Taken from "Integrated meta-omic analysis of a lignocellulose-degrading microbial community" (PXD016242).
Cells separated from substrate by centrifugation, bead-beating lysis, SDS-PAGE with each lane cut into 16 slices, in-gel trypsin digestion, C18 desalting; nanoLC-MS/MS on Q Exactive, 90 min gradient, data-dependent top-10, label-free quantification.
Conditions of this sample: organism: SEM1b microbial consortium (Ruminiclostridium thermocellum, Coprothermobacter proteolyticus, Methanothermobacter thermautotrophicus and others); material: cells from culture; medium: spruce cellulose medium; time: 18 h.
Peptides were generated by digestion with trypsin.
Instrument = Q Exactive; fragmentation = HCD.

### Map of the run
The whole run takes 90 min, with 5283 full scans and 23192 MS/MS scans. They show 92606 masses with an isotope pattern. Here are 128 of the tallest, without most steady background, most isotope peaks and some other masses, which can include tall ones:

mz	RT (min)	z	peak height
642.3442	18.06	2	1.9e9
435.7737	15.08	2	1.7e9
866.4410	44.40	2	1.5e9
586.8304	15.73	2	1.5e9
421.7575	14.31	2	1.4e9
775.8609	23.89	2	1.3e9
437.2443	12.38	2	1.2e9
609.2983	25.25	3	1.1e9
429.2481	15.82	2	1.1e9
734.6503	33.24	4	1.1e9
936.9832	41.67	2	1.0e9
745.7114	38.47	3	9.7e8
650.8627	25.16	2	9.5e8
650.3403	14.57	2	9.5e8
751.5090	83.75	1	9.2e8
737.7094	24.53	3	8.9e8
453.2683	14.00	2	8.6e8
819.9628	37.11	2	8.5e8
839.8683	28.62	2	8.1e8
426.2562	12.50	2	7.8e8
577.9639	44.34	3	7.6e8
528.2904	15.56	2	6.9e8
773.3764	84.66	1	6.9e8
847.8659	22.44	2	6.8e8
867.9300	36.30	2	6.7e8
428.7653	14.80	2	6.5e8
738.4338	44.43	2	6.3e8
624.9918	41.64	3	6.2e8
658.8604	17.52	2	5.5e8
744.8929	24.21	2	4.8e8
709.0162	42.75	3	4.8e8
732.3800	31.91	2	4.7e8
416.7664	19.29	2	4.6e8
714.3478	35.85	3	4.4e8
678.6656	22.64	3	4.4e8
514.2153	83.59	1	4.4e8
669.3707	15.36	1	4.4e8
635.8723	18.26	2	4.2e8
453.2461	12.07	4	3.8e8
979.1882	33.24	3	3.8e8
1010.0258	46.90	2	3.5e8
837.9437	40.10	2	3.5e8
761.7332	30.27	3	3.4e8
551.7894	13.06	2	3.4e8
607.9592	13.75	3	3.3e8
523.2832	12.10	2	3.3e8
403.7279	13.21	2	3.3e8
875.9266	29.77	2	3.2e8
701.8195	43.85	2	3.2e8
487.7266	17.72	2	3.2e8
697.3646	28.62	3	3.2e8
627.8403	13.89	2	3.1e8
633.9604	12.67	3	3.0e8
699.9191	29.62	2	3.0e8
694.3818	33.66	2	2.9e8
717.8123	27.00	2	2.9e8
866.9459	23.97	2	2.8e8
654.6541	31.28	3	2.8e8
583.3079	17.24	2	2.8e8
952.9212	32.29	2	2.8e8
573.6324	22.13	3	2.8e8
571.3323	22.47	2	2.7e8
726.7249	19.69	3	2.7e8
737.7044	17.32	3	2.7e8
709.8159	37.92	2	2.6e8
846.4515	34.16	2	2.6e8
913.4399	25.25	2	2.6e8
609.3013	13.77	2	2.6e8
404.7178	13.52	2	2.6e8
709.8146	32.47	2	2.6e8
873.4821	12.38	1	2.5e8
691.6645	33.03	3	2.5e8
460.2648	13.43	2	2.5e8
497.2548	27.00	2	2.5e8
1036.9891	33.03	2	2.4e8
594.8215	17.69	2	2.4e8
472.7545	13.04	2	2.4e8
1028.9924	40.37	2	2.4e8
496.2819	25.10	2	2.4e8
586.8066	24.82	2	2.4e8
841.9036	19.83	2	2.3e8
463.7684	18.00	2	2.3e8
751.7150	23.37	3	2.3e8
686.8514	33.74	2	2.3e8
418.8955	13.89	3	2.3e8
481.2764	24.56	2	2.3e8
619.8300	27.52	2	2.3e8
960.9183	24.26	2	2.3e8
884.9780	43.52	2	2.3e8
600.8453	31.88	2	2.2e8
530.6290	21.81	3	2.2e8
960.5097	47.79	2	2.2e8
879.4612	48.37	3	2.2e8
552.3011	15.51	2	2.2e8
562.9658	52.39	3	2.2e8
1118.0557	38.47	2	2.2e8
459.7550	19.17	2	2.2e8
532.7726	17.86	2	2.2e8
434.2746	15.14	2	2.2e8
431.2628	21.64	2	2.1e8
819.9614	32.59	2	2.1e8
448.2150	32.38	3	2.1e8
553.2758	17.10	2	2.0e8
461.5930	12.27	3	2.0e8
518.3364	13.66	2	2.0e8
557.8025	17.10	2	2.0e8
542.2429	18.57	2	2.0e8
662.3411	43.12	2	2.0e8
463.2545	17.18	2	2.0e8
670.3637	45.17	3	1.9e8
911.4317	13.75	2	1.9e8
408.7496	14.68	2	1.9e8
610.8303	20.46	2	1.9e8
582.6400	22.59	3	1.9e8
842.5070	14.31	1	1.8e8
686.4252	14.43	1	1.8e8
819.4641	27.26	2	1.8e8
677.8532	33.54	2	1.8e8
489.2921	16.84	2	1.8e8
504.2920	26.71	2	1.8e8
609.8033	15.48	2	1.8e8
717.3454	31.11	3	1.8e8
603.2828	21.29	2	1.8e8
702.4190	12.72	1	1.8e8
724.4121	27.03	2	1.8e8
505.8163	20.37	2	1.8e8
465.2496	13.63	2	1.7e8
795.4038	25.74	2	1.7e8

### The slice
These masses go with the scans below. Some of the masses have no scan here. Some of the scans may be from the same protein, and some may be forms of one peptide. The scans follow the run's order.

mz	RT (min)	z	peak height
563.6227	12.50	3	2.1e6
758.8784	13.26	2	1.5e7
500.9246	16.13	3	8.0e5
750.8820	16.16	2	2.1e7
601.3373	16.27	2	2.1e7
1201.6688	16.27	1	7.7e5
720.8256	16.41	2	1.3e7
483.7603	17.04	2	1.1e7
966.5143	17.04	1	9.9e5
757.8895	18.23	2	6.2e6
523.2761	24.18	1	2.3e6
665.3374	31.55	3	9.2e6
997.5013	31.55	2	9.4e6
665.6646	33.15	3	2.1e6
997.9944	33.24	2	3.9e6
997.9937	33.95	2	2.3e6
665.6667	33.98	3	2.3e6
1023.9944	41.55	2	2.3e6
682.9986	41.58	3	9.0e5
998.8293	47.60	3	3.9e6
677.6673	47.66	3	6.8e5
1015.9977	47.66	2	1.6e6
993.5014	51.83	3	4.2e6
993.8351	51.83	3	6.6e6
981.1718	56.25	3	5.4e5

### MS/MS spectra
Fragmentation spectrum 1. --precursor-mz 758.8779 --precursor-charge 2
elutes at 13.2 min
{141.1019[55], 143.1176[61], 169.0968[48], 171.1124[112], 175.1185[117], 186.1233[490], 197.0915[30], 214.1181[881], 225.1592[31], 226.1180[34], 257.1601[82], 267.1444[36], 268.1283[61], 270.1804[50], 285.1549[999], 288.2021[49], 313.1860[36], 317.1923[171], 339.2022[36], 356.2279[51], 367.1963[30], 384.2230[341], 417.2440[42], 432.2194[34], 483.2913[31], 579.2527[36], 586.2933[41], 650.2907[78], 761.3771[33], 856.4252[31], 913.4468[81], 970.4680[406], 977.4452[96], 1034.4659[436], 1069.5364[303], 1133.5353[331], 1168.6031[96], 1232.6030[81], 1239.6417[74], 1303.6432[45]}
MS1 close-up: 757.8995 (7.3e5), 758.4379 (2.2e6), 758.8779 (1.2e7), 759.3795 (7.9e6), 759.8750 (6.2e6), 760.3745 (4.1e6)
Top candidate: NVAVVGGGNVAM(+15.99)DAAR
How sure: high
Other contenders: none found
Peaks accounted for:
m/z 175.1185: y1
m/z 317.1923: y3
m/z 432.2194: y4
m/z 579.2527: y5
m/z 650.2907: y6
m/z 977.4452: y10
m/z 1034.4659: y11
m/z 1133.5353: y12
m/z 1232.6030: y13
m/z 1303.6432: y14
m/z 214.1181: b2
m/z 285.1549: b3
m/z 384.2230: b4
m/z 483.2913: b5
m/z 586.2933: y6-CH4SO
m/z 856.4252: y9-CH4SO
m/z 913.4468: y10-CH4SO
m/z 970.4680: y11-CH4SO
m/z 1069.5364: y12-CH4SO
m/z 1168.6031: y13-CH4SO
m/z 1239.6417: y14-CH4SO
m/z 197.0915: b2-NH3
m/z 267.1444: b3-H2O
m/z 268.1283: b3-NH3
m/z 367.1963: b4-NH3
m/z 186.1233: a2
m/z 257.1601: a3
m/z 356.2279: a4
m/z 143.1176: int(VA-CO)
m/z 171.1124: int(VA)
m/z 270.1804: int(VAV)
m/z 313.1860: int(VVGG)

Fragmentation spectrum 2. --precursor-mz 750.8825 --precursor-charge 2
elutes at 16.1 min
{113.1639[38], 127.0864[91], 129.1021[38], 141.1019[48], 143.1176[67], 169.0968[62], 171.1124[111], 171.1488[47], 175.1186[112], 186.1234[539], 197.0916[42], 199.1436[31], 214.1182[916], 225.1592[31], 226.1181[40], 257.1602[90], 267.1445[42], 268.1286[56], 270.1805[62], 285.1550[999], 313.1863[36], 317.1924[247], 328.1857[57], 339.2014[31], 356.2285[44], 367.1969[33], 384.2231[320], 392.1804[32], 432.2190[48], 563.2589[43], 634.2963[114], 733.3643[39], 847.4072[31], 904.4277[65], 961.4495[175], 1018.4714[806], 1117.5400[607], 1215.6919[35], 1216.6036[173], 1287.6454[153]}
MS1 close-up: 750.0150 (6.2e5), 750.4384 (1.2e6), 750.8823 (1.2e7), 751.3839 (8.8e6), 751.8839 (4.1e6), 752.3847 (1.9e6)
Compared with scan 1, the neutral mass is about 15.99 Da lighter. Recurring here: that scan's b2, b3, b4, y1, y3 and y4. Moved by the same mass: scan 1's y5 to 563.2589, y6 to 634.2963, y10 to 961.4495, y11 to 1018.4714, y12 to 1117.5400.
Top candidate: NVAVVGGGNVAMDAAR
How sure: high
Other contenders: none found
Peaks accounted for:
m/z 175.1186: y1
m/z 317.1924: y3
m/z 432.2190: y4
m/z 563.2589: y5
m/z 634.2963: y6
m/z 733.3643: y7
m/z 847.4072: y8
m/z 904.4277: y9
m/z 961.4495: y10
m/z 1018.4714: y11
m/z 1117.5400: y12
m/z 1216.6036: y13
m/z 1287.6454: y14
m/z 214.1182: b2
m/z 285.1550: b3
m/z 384.2231: b4
m/z 197.0916: b2-NH3
m/z 267.1445: b3-H2O
m/z 268.1286: b3-NH3
m/z 367.1969: b4-NH3
m/z 186.1234: a2
m/z 257.1602: a3
m/z 356.2285: a4
m/z 143.1176: int(VA-CO)
m/z 171.1124: int(VA)
m/z 171.1488: int(VV-CO)
m/z 199.1436: int(VV)
m/z 270.1805: int(VAV)
m/z 313.1863: int(VVGG)

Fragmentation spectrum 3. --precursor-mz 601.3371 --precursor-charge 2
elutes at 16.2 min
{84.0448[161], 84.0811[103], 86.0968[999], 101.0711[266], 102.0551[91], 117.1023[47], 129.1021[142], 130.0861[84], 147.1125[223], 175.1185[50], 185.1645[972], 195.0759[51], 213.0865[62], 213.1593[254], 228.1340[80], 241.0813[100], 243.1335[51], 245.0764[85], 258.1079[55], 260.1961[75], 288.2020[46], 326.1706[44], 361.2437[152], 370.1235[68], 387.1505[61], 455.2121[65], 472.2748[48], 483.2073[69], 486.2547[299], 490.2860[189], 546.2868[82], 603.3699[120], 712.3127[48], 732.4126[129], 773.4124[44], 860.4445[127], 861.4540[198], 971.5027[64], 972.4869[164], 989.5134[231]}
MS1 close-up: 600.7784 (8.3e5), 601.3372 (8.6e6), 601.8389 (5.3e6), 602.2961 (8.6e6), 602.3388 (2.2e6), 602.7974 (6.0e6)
Top candidate: LVQEEIETIK
How sure: high
Other contenders: none found
Peaks accounted for:
m/z 147.1125: y1
m/z 260.1961: y2
m/z 361.2437: y3
m/z 490.2860: y4
m/z 603.3699: y5
m/z 732.4126: y6
m/z 861.4540: y7
m/z 989.5134: y8
m/z 213.1593: b2
m/z 129.1021: y1-H2O
m/z 130.0861: y1-NH3
m/z 472.2748: y4-H2O
m/z 971.5027: y8-H2O
m/z 972.4869: y8-NH3
m/z 486.2547: y8-H2O^2+
m/z 185.1645: a2
m/z 228.1340: int(VQ)
m/z 243.1335: int(EI)
m/z 258.1079: int(QE)
m/z 387.1505: int(QEE)
m/z 84.0448: E-H2O immonium
m/z 84.0811: K-NH3 immonium
m/z 86.0968: L/I immonium
m/z 101.0711: Q immonium
m/z 102.0551: E immonium

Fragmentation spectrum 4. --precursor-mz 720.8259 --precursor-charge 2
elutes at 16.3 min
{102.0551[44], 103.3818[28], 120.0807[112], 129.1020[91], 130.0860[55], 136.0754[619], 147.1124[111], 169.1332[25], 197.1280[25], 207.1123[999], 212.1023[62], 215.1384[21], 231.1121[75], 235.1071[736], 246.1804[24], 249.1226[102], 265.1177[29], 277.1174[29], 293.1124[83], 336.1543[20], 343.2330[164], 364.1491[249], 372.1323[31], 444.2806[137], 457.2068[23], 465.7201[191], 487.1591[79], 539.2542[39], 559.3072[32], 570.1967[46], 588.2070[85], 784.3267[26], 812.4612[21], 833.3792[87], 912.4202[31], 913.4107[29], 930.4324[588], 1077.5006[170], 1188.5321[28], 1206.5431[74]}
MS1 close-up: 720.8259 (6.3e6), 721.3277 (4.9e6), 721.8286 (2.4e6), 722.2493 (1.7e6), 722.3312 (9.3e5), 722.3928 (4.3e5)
Top candidate: AYEFPNC(+57.02)DTPVK
How sure: high
Other contenders: none found
Peaks accounted for:
m/z 147.1124: y1
m/z 246.1804: y2
m/z 343.2330: y3
m/z 444.2806: y4
m/z 559.3072: y5
m/z 833.3792: y7
m/z 930.4324: y8
m/z 465.7201: y8^2+
m/z 1077.5006: y9
m/z 539.2542: y9^2+
m/z 1206.5431: y10
m/z 235.1071: b2
m/z 364.1491: b3
m/z 129.1020: y1-H2O
m/z 130.0860: y1-NH3
m/z 912.4202: y8-H2O
m/z 913.4107: y8-NH3
m/z 457.2068: y8-NH3^2+
m/z 1188.5321: y10-H2O
m/z 207.1123: a2
m/z 336.1543: a3
m/z 169.1332: int(PV-CO)
m/z 197.1280: int(PV)
m/z 212.1023: int(PN)
m/z 249.1226: int(EF-CO)
m/z 265.1177: int(YE-CO)
m/z 277.1174: int(EF)
m/z 293.1124: int(YE)
m/z 372.1323: int(PNC(+57.02))
m/z 487.1591: int(PNC(+57.02)D)
m/z 588.2070: int(PNC(+57.02)DT)
m/z 102.0551: E immonium
m/z 120.0807: F immonium
m/z 136.0754: Y immonium

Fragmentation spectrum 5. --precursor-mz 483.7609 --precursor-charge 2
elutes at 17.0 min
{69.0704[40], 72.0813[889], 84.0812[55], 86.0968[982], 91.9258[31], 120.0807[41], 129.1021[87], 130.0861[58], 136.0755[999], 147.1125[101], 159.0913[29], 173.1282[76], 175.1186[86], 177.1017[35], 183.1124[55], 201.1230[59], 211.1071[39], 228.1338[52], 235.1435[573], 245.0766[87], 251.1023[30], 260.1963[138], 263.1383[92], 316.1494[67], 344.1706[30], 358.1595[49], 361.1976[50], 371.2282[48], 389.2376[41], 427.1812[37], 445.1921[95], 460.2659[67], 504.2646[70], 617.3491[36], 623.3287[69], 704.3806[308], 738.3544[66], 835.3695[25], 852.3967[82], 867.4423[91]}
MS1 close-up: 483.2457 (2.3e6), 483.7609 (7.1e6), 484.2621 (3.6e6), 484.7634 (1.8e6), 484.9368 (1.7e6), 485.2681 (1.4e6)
Top candidate: VYSIDELK
How sure: high
Other contenders: none found
Peaks accounted for:
m/z 147.1125: y1
m/z 260.1963: y2
m/z 389.2376: y3
m/z 504.2646: y4
m/z 617.3491: y5
m/z 704.3806: y6
m/z 867.4423: y7
m/z 263.1383: b2
m/z 129.1021: y1-H2O
m/z 130.0861: y1-NH3
m/z 371.2282: y3-H2O
m/z 235.1435: a2
m/z 173.1282: int(SI-CO)
m/z 183.1124: int(SI-H2O)
m/z 201.1230: int(SI)
m/z 245.0766: int(DE)
m/z 251.1023: int(YS)
m/z 316.1494: int(SID)
m/z 358.1595: int(IDE)
m/z 445.1921: int(SIDE)
m/z 72.0813: V immonium
m/z 84.0812: K-NH3 immonium
m/z 86.0968: L/I immonium
m/z 136.0755: Y immonium

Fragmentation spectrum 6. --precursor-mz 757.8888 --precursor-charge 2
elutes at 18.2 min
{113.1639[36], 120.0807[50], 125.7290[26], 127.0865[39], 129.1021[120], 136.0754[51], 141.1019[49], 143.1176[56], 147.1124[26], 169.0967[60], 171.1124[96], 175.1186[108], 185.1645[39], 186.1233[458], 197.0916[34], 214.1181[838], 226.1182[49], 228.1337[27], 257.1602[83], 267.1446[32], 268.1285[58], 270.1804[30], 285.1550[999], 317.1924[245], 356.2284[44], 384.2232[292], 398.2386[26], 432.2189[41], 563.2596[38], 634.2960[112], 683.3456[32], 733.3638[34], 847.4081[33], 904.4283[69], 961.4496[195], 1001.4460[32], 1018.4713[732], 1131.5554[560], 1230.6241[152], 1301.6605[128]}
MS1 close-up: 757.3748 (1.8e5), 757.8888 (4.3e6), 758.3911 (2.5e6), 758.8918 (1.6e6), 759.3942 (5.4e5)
Top candidate: no confident match

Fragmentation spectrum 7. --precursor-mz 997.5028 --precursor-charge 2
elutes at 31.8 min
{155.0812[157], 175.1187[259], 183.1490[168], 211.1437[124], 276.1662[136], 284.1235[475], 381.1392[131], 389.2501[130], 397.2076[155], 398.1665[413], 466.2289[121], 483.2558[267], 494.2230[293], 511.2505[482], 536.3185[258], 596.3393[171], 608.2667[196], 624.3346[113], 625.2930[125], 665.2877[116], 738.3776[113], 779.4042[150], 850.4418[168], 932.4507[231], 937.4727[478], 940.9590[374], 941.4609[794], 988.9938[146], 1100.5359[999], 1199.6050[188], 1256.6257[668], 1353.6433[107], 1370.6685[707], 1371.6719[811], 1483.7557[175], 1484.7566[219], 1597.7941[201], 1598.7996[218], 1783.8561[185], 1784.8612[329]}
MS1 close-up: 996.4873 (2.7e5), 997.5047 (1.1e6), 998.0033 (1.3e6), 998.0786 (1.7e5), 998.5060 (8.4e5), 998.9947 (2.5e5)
Top candidate: IPGENLNGVYSANEFLTR
How sure: high
Other contenders: none found
Peaks accounted for:
m/z 175.1187: y1
m/z 276.1662: y2
m/z 389.2501: y3
m/z 536.3185: y4
m/z 779.4042: y6
m/z 850.4418: y7
m/z 937.4727: y8
m/z 1100.5359: y9
m/z 1199.6050: y10
m/z 1256.6257: y11
m/z 1370.6685: y12
m/z 1483.7557: y13
m/z 1597.7941: y14
m/z 1783.8561: y16
m/z 940.9590: y17^2+
m/z 211.1437: b2
m/z 397.2076: b4
m/z 511.2505: b5
m/z 624.3346: b6
m/z 738.3776: b7
m/z 1353.6433: y12-NH3
m/z 932.4507: y17-NH3^2+
m/z 494.2230: b5-NH3
m/z 183.1490: a2
m/z 483.2558: a5
m/z 596.3393: a6
m/z 988.9938: p-NH3^2+
m/z 155.0812: int(PG)
m/z 284.1235: int(PGE)
m/z 398.1665: int(PGEN)
m/z 625.2930: int(PGENLN)
m/z 941.4609: y17^2+ 13C
m/z 1371.6719: y12 13C
m/z 1484.7566: y13 13C
m/z 1598.7996: y14 13C
m/z 1784.8612: y16 13C

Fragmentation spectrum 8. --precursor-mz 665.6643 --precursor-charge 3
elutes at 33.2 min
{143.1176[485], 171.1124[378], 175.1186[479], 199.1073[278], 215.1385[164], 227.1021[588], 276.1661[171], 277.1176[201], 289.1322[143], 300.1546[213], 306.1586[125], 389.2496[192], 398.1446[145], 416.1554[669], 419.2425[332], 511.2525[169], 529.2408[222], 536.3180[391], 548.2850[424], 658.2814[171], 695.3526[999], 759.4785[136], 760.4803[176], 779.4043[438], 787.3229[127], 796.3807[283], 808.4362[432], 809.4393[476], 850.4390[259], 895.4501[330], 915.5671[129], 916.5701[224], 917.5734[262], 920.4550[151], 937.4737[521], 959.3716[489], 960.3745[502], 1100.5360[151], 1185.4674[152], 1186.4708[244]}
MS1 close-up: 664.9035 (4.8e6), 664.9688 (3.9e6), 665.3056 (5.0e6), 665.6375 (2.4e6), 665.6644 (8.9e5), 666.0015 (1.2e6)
Compared with scan 7, this peptide measures about 0.98 Da heavier. The peaks in common include scan 7's y1, y2, y3, y4, y6, y7, y8 and y9.
Top candidate: IPGENLN(+0.98)GVYSANEFLTR
How sure: fairly high
Other contenders: none found
Peaks accounted for:
m/z 175.1186: y1
m/z 276.1661: y2
m/z 389.2496: y3
m/z 536.3180: y4
m/z 779.4043: y6
m/z 850.4390: y7
m/z 937.4737: y8
m/z 1100.5360: y9
m/z 511.2525: b5
m/z 796.3807: b8
m/z 895.4501: b9

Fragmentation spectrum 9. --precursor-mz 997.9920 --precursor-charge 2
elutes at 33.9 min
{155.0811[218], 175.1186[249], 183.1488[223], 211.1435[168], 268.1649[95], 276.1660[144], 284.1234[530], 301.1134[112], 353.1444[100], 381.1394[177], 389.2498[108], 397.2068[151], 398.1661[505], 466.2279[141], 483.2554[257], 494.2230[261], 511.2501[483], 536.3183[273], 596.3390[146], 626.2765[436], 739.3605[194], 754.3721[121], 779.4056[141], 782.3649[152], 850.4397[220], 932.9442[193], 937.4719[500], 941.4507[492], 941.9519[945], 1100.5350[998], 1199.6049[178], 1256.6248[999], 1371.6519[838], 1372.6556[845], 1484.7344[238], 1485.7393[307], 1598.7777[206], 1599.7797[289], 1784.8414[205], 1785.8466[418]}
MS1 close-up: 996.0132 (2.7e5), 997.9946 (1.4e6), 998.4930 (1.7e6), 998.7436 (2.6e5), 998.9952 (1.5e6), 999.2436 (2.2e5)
Same neutral mass as scan 8, at another charge. Recurring here: that scan's y1, y2, y3, y4, y6, y7, y8 and y9.
Top candidate: IPGENLN(+0.98)GVYSANEFLTR
How sure: high
Other contenders: none found
Peaks accounted for:
m/z 175.1186: y1
m/z 276.1660: y2
m/z 389.2498: y3
m/z 536.3183: y4
m/z 779.4056: y6
m/z 850.4397: y7
m/z 937.4719: y8
m/z 1100.5350: y9
m/z 1199.6049: y10
m/z 1256.6248: y11
m/z 1371.6519: y12
m/z 1484.7344: y13
m/z 1598.7777: y14
m/z 1784.8414: y16
m/z 941.4507: y17^2+
m/z 211.1435: b2
m/z 268.1649: b3
m/z 397.2068: b4
m/z 511.2501: b5
m/z 739.3605: b7
m/z 932.9442: y17-NH3^2+
m/z 494.2230: b5-NH3
m/z 183.1488: a2
m/z 483.2554: a5
m/z 155.0811: int(PG)
m/z 284.1234: int(PGE)
m/z 301.1134: int(GEN)
m/z 398.1661: int(PGEN)
m/z 626.2765: int(PGENLN(+0.98))
m/z 941.9519: y17^2+ 13C
m/z 1372.6556: y12 13C
m/z 1485.7393: y13 13C
m/z 1599.7797: y14 13C
m/z 1785.8466: y16 13C

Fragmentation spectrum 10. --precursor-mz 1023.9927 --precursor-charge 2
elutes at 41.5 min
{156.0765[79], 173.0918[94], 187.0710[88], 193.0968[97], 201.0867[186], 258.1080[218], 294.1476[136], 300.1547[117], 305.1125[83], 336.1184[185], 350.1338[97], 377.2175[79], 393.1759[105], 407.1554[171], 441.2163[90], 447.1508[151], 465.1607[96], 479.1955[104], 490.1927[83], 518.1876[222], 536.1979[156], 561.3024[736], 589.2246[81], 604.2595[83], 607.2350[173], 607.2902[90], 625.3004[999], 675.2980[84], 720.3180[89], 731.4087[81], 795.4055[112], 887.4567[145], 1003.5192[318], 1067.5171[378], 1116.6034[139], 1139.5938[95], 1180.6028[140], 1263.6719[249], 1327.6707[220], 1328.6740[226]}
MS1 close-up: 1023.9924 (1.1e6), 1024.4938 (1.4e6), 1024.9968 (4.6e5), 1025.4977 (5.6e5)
Top candidate: AEGYDAIFIGSGAGLPSFM(+15.99)K
How sure: high
Other contenders: none found
Peaks accounted for:
m/z 294.1476: y2
m/z 441.2163: y3
m/z 625.3004: y5
m/z 795.4055: y7
m/z 1067.5171: y11
m/z 1180.6028: y12
m/z 1327.6707: y13
m/z 201.0867: b2
m/z 258.1080: b3
m/z 536.1979: b5
m/z 607.2350: b6
m/z 720.3180: b7
m/z 377.2175: y3-CH4SO
m/z 561.3024: y5-CH4SO
m/z 607.2902: y5-H2O
m/z 731.4087: y7-CH4SO
m/z 1003.5192: y11-CH4SO
m/z 1116.6034: y12-CH4SO
m/z 1263.6719: y13-CH4SO
m/z 518.1876: b5-H2O
m/z 589.2246: b6-H2O
m/z 173.0918: a2
m/z 187.0710: int(EG)
m/z 300.1547: int(DAI)
m/z 336.1184: int(GYD)
m/z 350.1338: int(EGY)
m/z 407.1554: int(GYDA)
m/z 465.1607: int(EGYD)
m/z 479.1955: int(PSFM(+15.99))
m/z 1328.6740: y13 13C

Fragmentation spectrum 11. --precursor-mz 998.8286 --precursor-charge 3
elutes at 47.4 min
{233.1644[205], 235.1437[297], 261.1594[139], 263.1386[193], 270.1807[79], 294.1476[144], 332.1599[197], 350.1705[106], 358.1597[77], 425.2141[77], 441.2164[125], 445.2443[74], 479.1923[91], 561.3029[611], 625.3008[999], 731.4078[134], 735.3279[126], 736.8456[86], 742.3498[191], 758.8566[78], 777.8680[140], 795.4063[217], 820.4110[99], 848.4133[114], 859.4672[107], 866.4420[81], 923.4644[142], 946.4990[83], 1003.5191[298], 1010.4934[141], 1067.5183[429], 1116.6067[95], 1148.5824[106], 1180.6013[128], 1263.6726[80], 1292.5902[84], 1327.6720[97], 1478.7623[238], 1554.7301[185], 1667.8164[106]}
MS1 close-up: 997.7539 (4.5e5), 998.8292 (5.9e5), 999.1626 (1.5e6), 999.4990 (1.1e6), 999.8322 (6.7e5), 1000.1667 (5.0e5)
Compared with scan 10, this peptide measures about 947.49 Da heavier. Shared peaks include scan 10's y2, y3, y5, y7, y11, y12 and y13. Moved by the same mass: that scan's b2 to 1148.5824 (b10 here), b6 to 1554.7301 (b14 here), b7 to 1667.8164 (b15 here).
Top candidate: VYSIDELKAEGYDAIFIGSGAGLPSFM(+15.99)K
How sure: high
Other contenders: none found
Peaks accounted for:
m/z 294.1476: y2
m/z 441.2164: y3
m/z 625.3008: y5
m/z 795.4063: y7
m/z 866.4420: y8
m/z 923.4644: y9
m/z 1010.4934: y10
m/z 1067.5183: y11
m/z 1180.6013: y12
m/z 1327.6720: y13
m/z 263.1386: b2
m/z 350.1705: b3
m/z 820.4110: b7
m/z 1148.5824: b10
m/z 742.3498: b13^2+
m/z 1554.7301: b14
m/z 777.8680: b14^2+
m/z 1667.8164: b15
m/z 561.3029: y5-CH4SO
m/z 731.4078: y7-CH4SO
m/z 425.2141: y8-NH3^2+
m/z 859.4672: y9-CH4SO
m/z 946.4990: y10-CH4SO
m/z 1003.5191: y11-CH4SO
m/z 1116.6067: y12-CH4SO
m/z 1263.6726: y13-CH4SO
m/z 332.1599: b3-H2O
m/z 445.2443: b4-H2O
m/z 235.1437: a2
m/z 233.1644: int(IF-CO)
m/z 261.1594: int(IF)
m/z 358.1597: int(IDE)
m/z 479.1923: int(PSFM(+15.99))

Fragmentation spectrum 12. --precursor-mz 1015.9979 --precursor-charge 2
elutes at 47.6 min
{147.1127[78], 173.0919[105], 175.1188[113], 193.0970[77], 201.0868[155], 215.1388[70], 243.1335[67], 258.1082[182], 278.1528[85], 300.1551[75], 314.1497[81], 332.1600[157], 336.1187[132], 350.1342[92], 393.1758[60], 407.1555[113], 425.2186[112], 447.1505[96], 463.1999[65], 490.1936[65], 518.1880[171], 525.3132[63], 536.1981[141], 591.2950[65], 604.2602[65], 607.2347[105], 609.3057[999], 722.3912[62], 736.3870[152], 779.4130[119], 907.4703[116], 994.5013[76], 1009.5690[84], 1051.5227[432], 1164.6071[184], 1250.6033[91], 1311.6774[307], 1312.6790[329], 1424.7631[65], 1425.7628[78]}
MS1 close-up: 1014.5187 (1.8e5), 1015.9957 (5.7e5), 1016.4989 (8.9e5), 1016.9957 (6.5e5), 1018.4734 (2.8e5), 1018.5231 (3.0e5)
Against scan 10, the neutral mass is about 15.99 Da lighter. Shared peaks include scan 10's b2, b3, b5 and b6. Shifted by that mass: scan 10's y2 to 278.1528, y3 to 425.2186, y5 to 609.3057, y7 to 779.4130, y11 to 1051.5227.
Top candidate: AEGYDAIFIGSGAGLPSFMK
How sure: high
Other contenders: none found
Peaks accounted for:
m/z 147.1127: y1
m/z 278.1528: y2
m/z 425.2186: y3
m/z 609.3057: y5
m/z 722.3912: y6
m/z 779.4130: y7
m/z 907.4703: y9
m/z 994.5013: y10
m/z 1051.5227: y11
m/z 1164.6071: y12
m/z 1311.6774: y13
m/z 1424.7631: y14
m/z 201.0868: b2
m/z 258.1082: b3
m/z 536.1981: b5
m/z 607.2347: b6
m/z 591.2950: y5-H2O
m/z 518.1880: b5-H2O
m/z 173.0919: a2
m/z 300.1551: int(DAI)
m/z 314.1497: int(PSF-H2O)
m/z 332.1600: int(PSF)
m/z 336.1187: int(GYD)
m/z 350.1342: int(EGY)
m/z 407.1555: int(GYDA)
m/z 463.1999: int(PSFM)
m/z 1312.6790: y13 13C
m/z 1425.7628: y14 13C

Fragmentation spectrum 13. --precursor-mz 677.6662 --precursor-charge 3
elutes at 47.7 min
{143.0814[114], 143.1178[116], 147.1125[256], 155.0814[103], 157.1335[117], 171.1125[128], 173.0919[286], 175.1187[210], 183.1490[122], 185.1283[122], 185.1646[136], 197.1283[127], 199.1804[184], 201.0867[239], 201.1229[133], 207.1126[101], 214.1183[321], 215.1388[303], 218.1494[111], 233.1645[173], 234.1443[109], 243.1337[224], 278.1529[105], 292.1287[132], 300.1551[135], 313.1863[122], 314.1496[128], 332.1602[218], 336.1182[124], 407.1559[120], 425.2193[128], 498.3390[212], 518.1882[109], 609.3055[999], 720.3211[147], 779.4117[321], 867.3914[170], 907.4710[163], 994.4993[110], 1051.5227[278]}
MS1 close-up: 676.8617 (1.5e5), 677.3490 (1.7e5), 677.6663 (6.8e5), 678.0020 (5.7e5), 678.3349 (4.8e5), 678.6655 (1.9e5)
Same neutral mass as scan 12, in a different charge state and at about the same time. Recurring here: that scan's y1, y2, y3, y5, y7, y9, y10 and y11.
Top candidate: AEGYDAIFIGSGAGLPSFMK
How sure: high
Other contenders: none found
Peaks accounted for:
m/z 147.1125: y1
m/z 278.1529: y2
m/z 425.2193: y3
m/z 609.3055: y5
m/z 779.4117: y7
m/z 907.4710: y9
m/z 994.4993: y10
m/z 1051.5227: y11
m/z 201.0867: b2
m/z 720.3211: b7
m/z 867.3914: b8
m/z 518.1882: b5-H2O
m/z 173.0919: a2
m/z 143.1178: int(IG-CO)
m/z 157.1335: int(AI-CO)
m/z 171.1125: int(IG)
m/z 185.1283: int(AI)
m/z 300.1551: int(DAI)
m/z 314.1496: int(PSF-H2O)
m/z 332.1602: int(PSF)
m/z 336.1182: int(GYD)
m/z 407.1559: int(GYDA)

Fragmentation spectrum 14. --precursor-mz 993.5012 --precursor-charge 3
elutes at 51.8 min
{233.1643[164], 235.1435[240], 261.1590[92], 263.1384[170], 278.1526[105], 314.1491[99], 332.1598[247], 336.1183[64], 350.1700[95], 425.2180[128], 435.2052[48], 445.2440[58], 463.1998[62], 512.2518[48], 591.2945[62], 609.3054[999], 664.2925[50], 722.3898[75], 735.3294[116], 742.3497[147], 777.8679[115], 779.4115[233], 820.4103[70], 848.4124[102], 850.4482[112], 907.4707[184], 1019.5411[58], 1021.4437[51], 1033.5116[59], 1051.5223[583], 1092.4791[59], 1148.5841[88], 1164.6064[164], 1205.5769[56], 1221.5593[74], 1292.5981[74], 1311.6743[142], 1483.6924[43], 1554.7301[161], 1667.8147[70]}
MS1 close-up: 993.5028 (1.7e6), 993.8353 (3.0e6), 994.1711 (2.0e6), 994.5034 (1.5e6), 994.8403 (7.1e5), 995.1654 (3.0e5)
Compared with scan 11, the neutral mass is about 15.98 Da lighter. Recurring here: scan 11's b2, b3, b7, b10, b13^2+, b14, b14^2+ and b15. Shifted by that mass: scan 11's y5 to 609.3054, y7 to 779.4115, y8 to 850.4482, y9 to 907.4707, y11 to 1051.5223.
Top candidate: VYSIDELKAEGYDAIFIGSGAGLPSFMK
How sure: high
Other contenders: none found
Peaks accounted for:
m/z 278.1526: y2
m/z 425.2180: y3
m/z 512.2518: y4
m/z 609.3054: y5
m/z 722.3898: y6
m/z 779.4115: y7
m/z 850.4482: y8
m/z 907.4707: y9
m/z 1051.5223: y11
m/z 1164.6064: y12
m/z 1311.6743: y13
m/z 263.1384: b2
m/z 350.1700: b3
m/z 820.4103: b7
m/z 1019.5411: b9
m/z 1148.5841: b10
m/z 1483.6924: b13
m/z 742.3497: b13^2+
m/z 1554.7301: b14
m/z 777.8679: b14^2+
m/z 1667.8147: b15
m/z 591.2945: y5-H2O
m/z 1033.5116: y11-H2O
m/z 332.1598: b3-H2O
m/z 445.2440: b4-H2O
m/z 235.1435: a2
m/z 233.1643: int(IF-CO)
m/z 261.1590: int(IF)
m/z 336.1183: int(GYD)
m/z 463.1998: int(PSFM)

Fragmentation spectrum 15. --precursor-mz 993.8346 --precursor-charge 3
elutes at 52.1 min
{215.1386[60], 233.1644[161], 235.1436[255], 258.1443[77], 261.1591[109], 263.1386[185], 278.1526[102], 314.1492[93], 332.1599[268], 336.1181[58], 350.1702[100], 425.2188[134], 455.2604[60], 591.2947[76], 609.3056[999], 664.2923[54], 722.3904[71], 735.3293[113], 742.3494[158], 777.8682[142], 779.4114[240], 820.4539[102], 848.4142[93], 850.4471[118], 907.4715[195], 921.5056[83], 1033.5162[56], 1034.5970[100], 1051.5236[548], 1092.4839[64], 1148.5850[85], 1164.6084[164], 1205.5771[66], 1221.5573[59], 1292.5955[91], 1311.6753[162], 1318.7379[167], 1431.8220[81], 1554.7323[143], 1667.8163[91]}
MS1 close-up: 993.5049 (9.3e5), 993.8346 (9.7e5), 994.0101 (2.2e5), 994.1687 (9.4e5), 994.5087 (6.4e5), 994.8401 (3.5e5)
Top candidate: VYSIDELKAEGYDAIFIGSGAGLPSFMK as its M+1 isotope
How sure: high
Other contenders: none found
Peaks accounted for:
m/z 278.1526: y2
m/z 425.2188: y3
m/z 609.3056: y5
m/z 722.3904: y6
m/z 779.4114: y7
m/z 850.4471: y8
m/z 907.4715: y9
m/z 1051.5236: y11
m/z 1164.6084: y12
m/z 1311.6753: y13
m/z 263.1386: b2
m/z 350.1702: b3
m/z 1148.5850: b10
m/z 742.3494: b13^2+
m/z 1554.7323: b14
m/z 777.8682: b14^2+
m/z 1667.8163: b15
m/z 591.2947: y5-H2O
m/z 1033.5162: y11-H2O
m/z 332.1599: b3-H2O
m/z 235.1436: a2
m/z 233.1644: int(IF-CO)
m/z 258.1443: int(IGS)
m/z 261.1591: int(IF)
m/z 336.1181: int(GYD)

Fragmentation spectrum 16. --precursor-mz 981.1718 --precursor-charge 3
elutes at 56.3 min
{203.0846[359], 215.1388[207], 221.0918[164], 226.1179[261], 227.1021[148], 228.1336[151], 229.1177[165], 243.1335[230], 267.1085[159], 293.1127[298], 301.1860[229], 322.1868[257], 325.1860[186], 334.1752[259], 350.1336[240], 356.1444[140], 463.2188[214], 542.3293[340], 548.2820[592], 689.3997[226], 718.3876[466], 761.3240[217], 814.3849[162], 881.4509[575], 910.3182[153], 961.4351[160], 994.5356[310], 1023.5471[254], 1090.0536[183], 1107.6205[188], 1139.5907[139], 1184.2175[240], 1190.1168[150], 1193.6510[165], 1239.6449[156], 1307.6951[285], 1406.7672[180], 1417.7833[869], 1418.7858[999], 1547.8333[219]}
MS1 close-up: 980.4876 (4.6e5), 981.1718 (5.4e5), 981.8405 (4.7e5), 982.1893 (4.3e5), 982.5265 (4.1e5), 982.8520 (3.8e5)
Top candidate: LGYEVTIFEAFHVPGGVLMYGIPEFR
How sure: fairly high
Other contenders: none found
Peaks accounted for:
m/z 322.1868: y2
m/z 226.1179: y3^2+
m/z 548.2820: y4
m/z 718.3876: y6
m/z 881.4509: y7
m/z 334.1752: b3
m/z 463.2188: b4
m/z 350.1336: int(GYE)

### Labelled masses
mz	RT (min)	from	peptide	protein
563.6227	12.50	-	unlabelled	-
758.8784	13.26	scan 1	NVAVVGGGNVAM(+15.99)DAAR	Glutamate synthase (NADPH), homotetrameric (A3DCD1)
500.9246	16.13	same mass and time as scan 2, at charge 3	NVAVVGGGNVAMDAAR	Glutamate synthase (NADPH), homotetrameric (A3DCD1)
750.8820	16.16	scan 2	NVAVVGGGNVAMDAAR	Glutamate synthase (NADPH), homotetrameric (A3DCD1)
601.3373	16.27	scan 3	LVQEEIETIK	Glutamate synthase (NADPH), homotetrameric (A3DCD1)
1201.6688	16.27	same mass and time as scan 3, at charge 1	LVQEEIETIK	Glutamate synthase (NADPH), homotetrameric (A3DCD1)
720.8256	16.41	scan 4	AYEFPNC(+57.02)DTPVK	Glutamate synthase (NADPH), homotetrameric (A3DCD1)
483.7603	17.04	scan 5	VYSIDELK	Glutamate synthase (NADPH), homotetrameric (A3DCD1)
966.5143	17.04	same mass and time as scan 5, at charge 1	VYSIDELK	Glutamate synthase (NADPH), homotetrameric (A3DCD1)
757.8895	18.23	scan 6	unlabelled	-
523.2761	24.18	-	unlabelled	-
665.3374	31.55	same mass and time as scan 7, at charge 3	IPGENLNGVYSANEFLTR	Glutamate synthase (NADPH), homotetrameric (A3DCD1)
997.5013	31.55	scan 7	IPGENLNGVYSANEFLTR	Glutamate synthase (NADPH), homotetrameric (A3DCD1)
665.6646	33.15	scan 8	IPGENLN(+0.98)GVYSANEFLTR	Glutamate synthase (NADPH), homotetrameric (A3DCD1)
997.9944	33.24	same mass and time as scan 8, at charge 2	IPGENLN(+0.98)GVYSANEFLTR	Glutamate synthase (NADPH), homotetrameric (A3DCD1)
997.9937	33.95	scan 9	IPGENLN(+0.98)GVYSANEFLTR	Glutamate synthase (NADPH), homotetrameric (A3DCD1)
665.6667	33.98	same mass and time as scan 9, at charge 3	IPGENLN(+0.98)GVYSANEFLTR	Glutamate synthase (NADPH), homotetrameric (A3DCD1)
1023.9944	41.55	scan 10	AEGYDAIFIGSGAGLPSFM(+15.99)K	Glutamate synthase (NADPH), homotetrameric (A3DCD1)
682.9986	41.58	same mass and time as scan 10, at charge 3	AEGYDAIFIGSGAGLPSFM(+15.99)K	Glutamate synthase (NADPH), homotetrameric (A3DCD1)
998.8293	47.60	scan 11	VYSIDELKAEGYDAIFIGSGAGLPSFM(+15.99)K	Glutamate synthase (NADPH), homotetrameric (A3DCD1)
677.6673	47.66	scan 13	AEGYDAIFIGSGAGLPSFMK	Glutamate synthase (NADPH), homotetrameric (A3DCD1)
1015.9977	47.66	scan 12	AEGYDAIFIGSGAGLPSFMK	Glutamate synthase (NADPH), homotetrameric (A3DCD1)
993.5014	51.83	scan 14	VYSIDELKAEGYDAIFIGSGAGLPSFMK	Glutamate synthase (NADPH), homotetrameric (A3DCD1)
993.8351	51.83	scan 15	VYSIDELKAEGYDAIFIGSGAGLPSFMK as its M+1 isotope	Glutamate synthase (NADPH), homotetrameric (A3DCD1)
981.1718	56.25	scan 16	LGYEVTIFEAFHVPGGVLMYGIPEFR	Glutamate synthase (NADPH), homotetrameric (A3DCD1)

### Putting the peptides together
- Scans 1, 2, 3, 4, 5, 7, 8, 9, 10, 11, 12, 13, 14, 15 and 16: 8 peptides of Glutamate synthase (NADPH), homotetrameric (Cthe_0372, A3DCD1, Acetivibrio thermocellus). These scans cover residues 162-187, 192-201, 216-261, 267-278 and 282-297 of its 464 residues.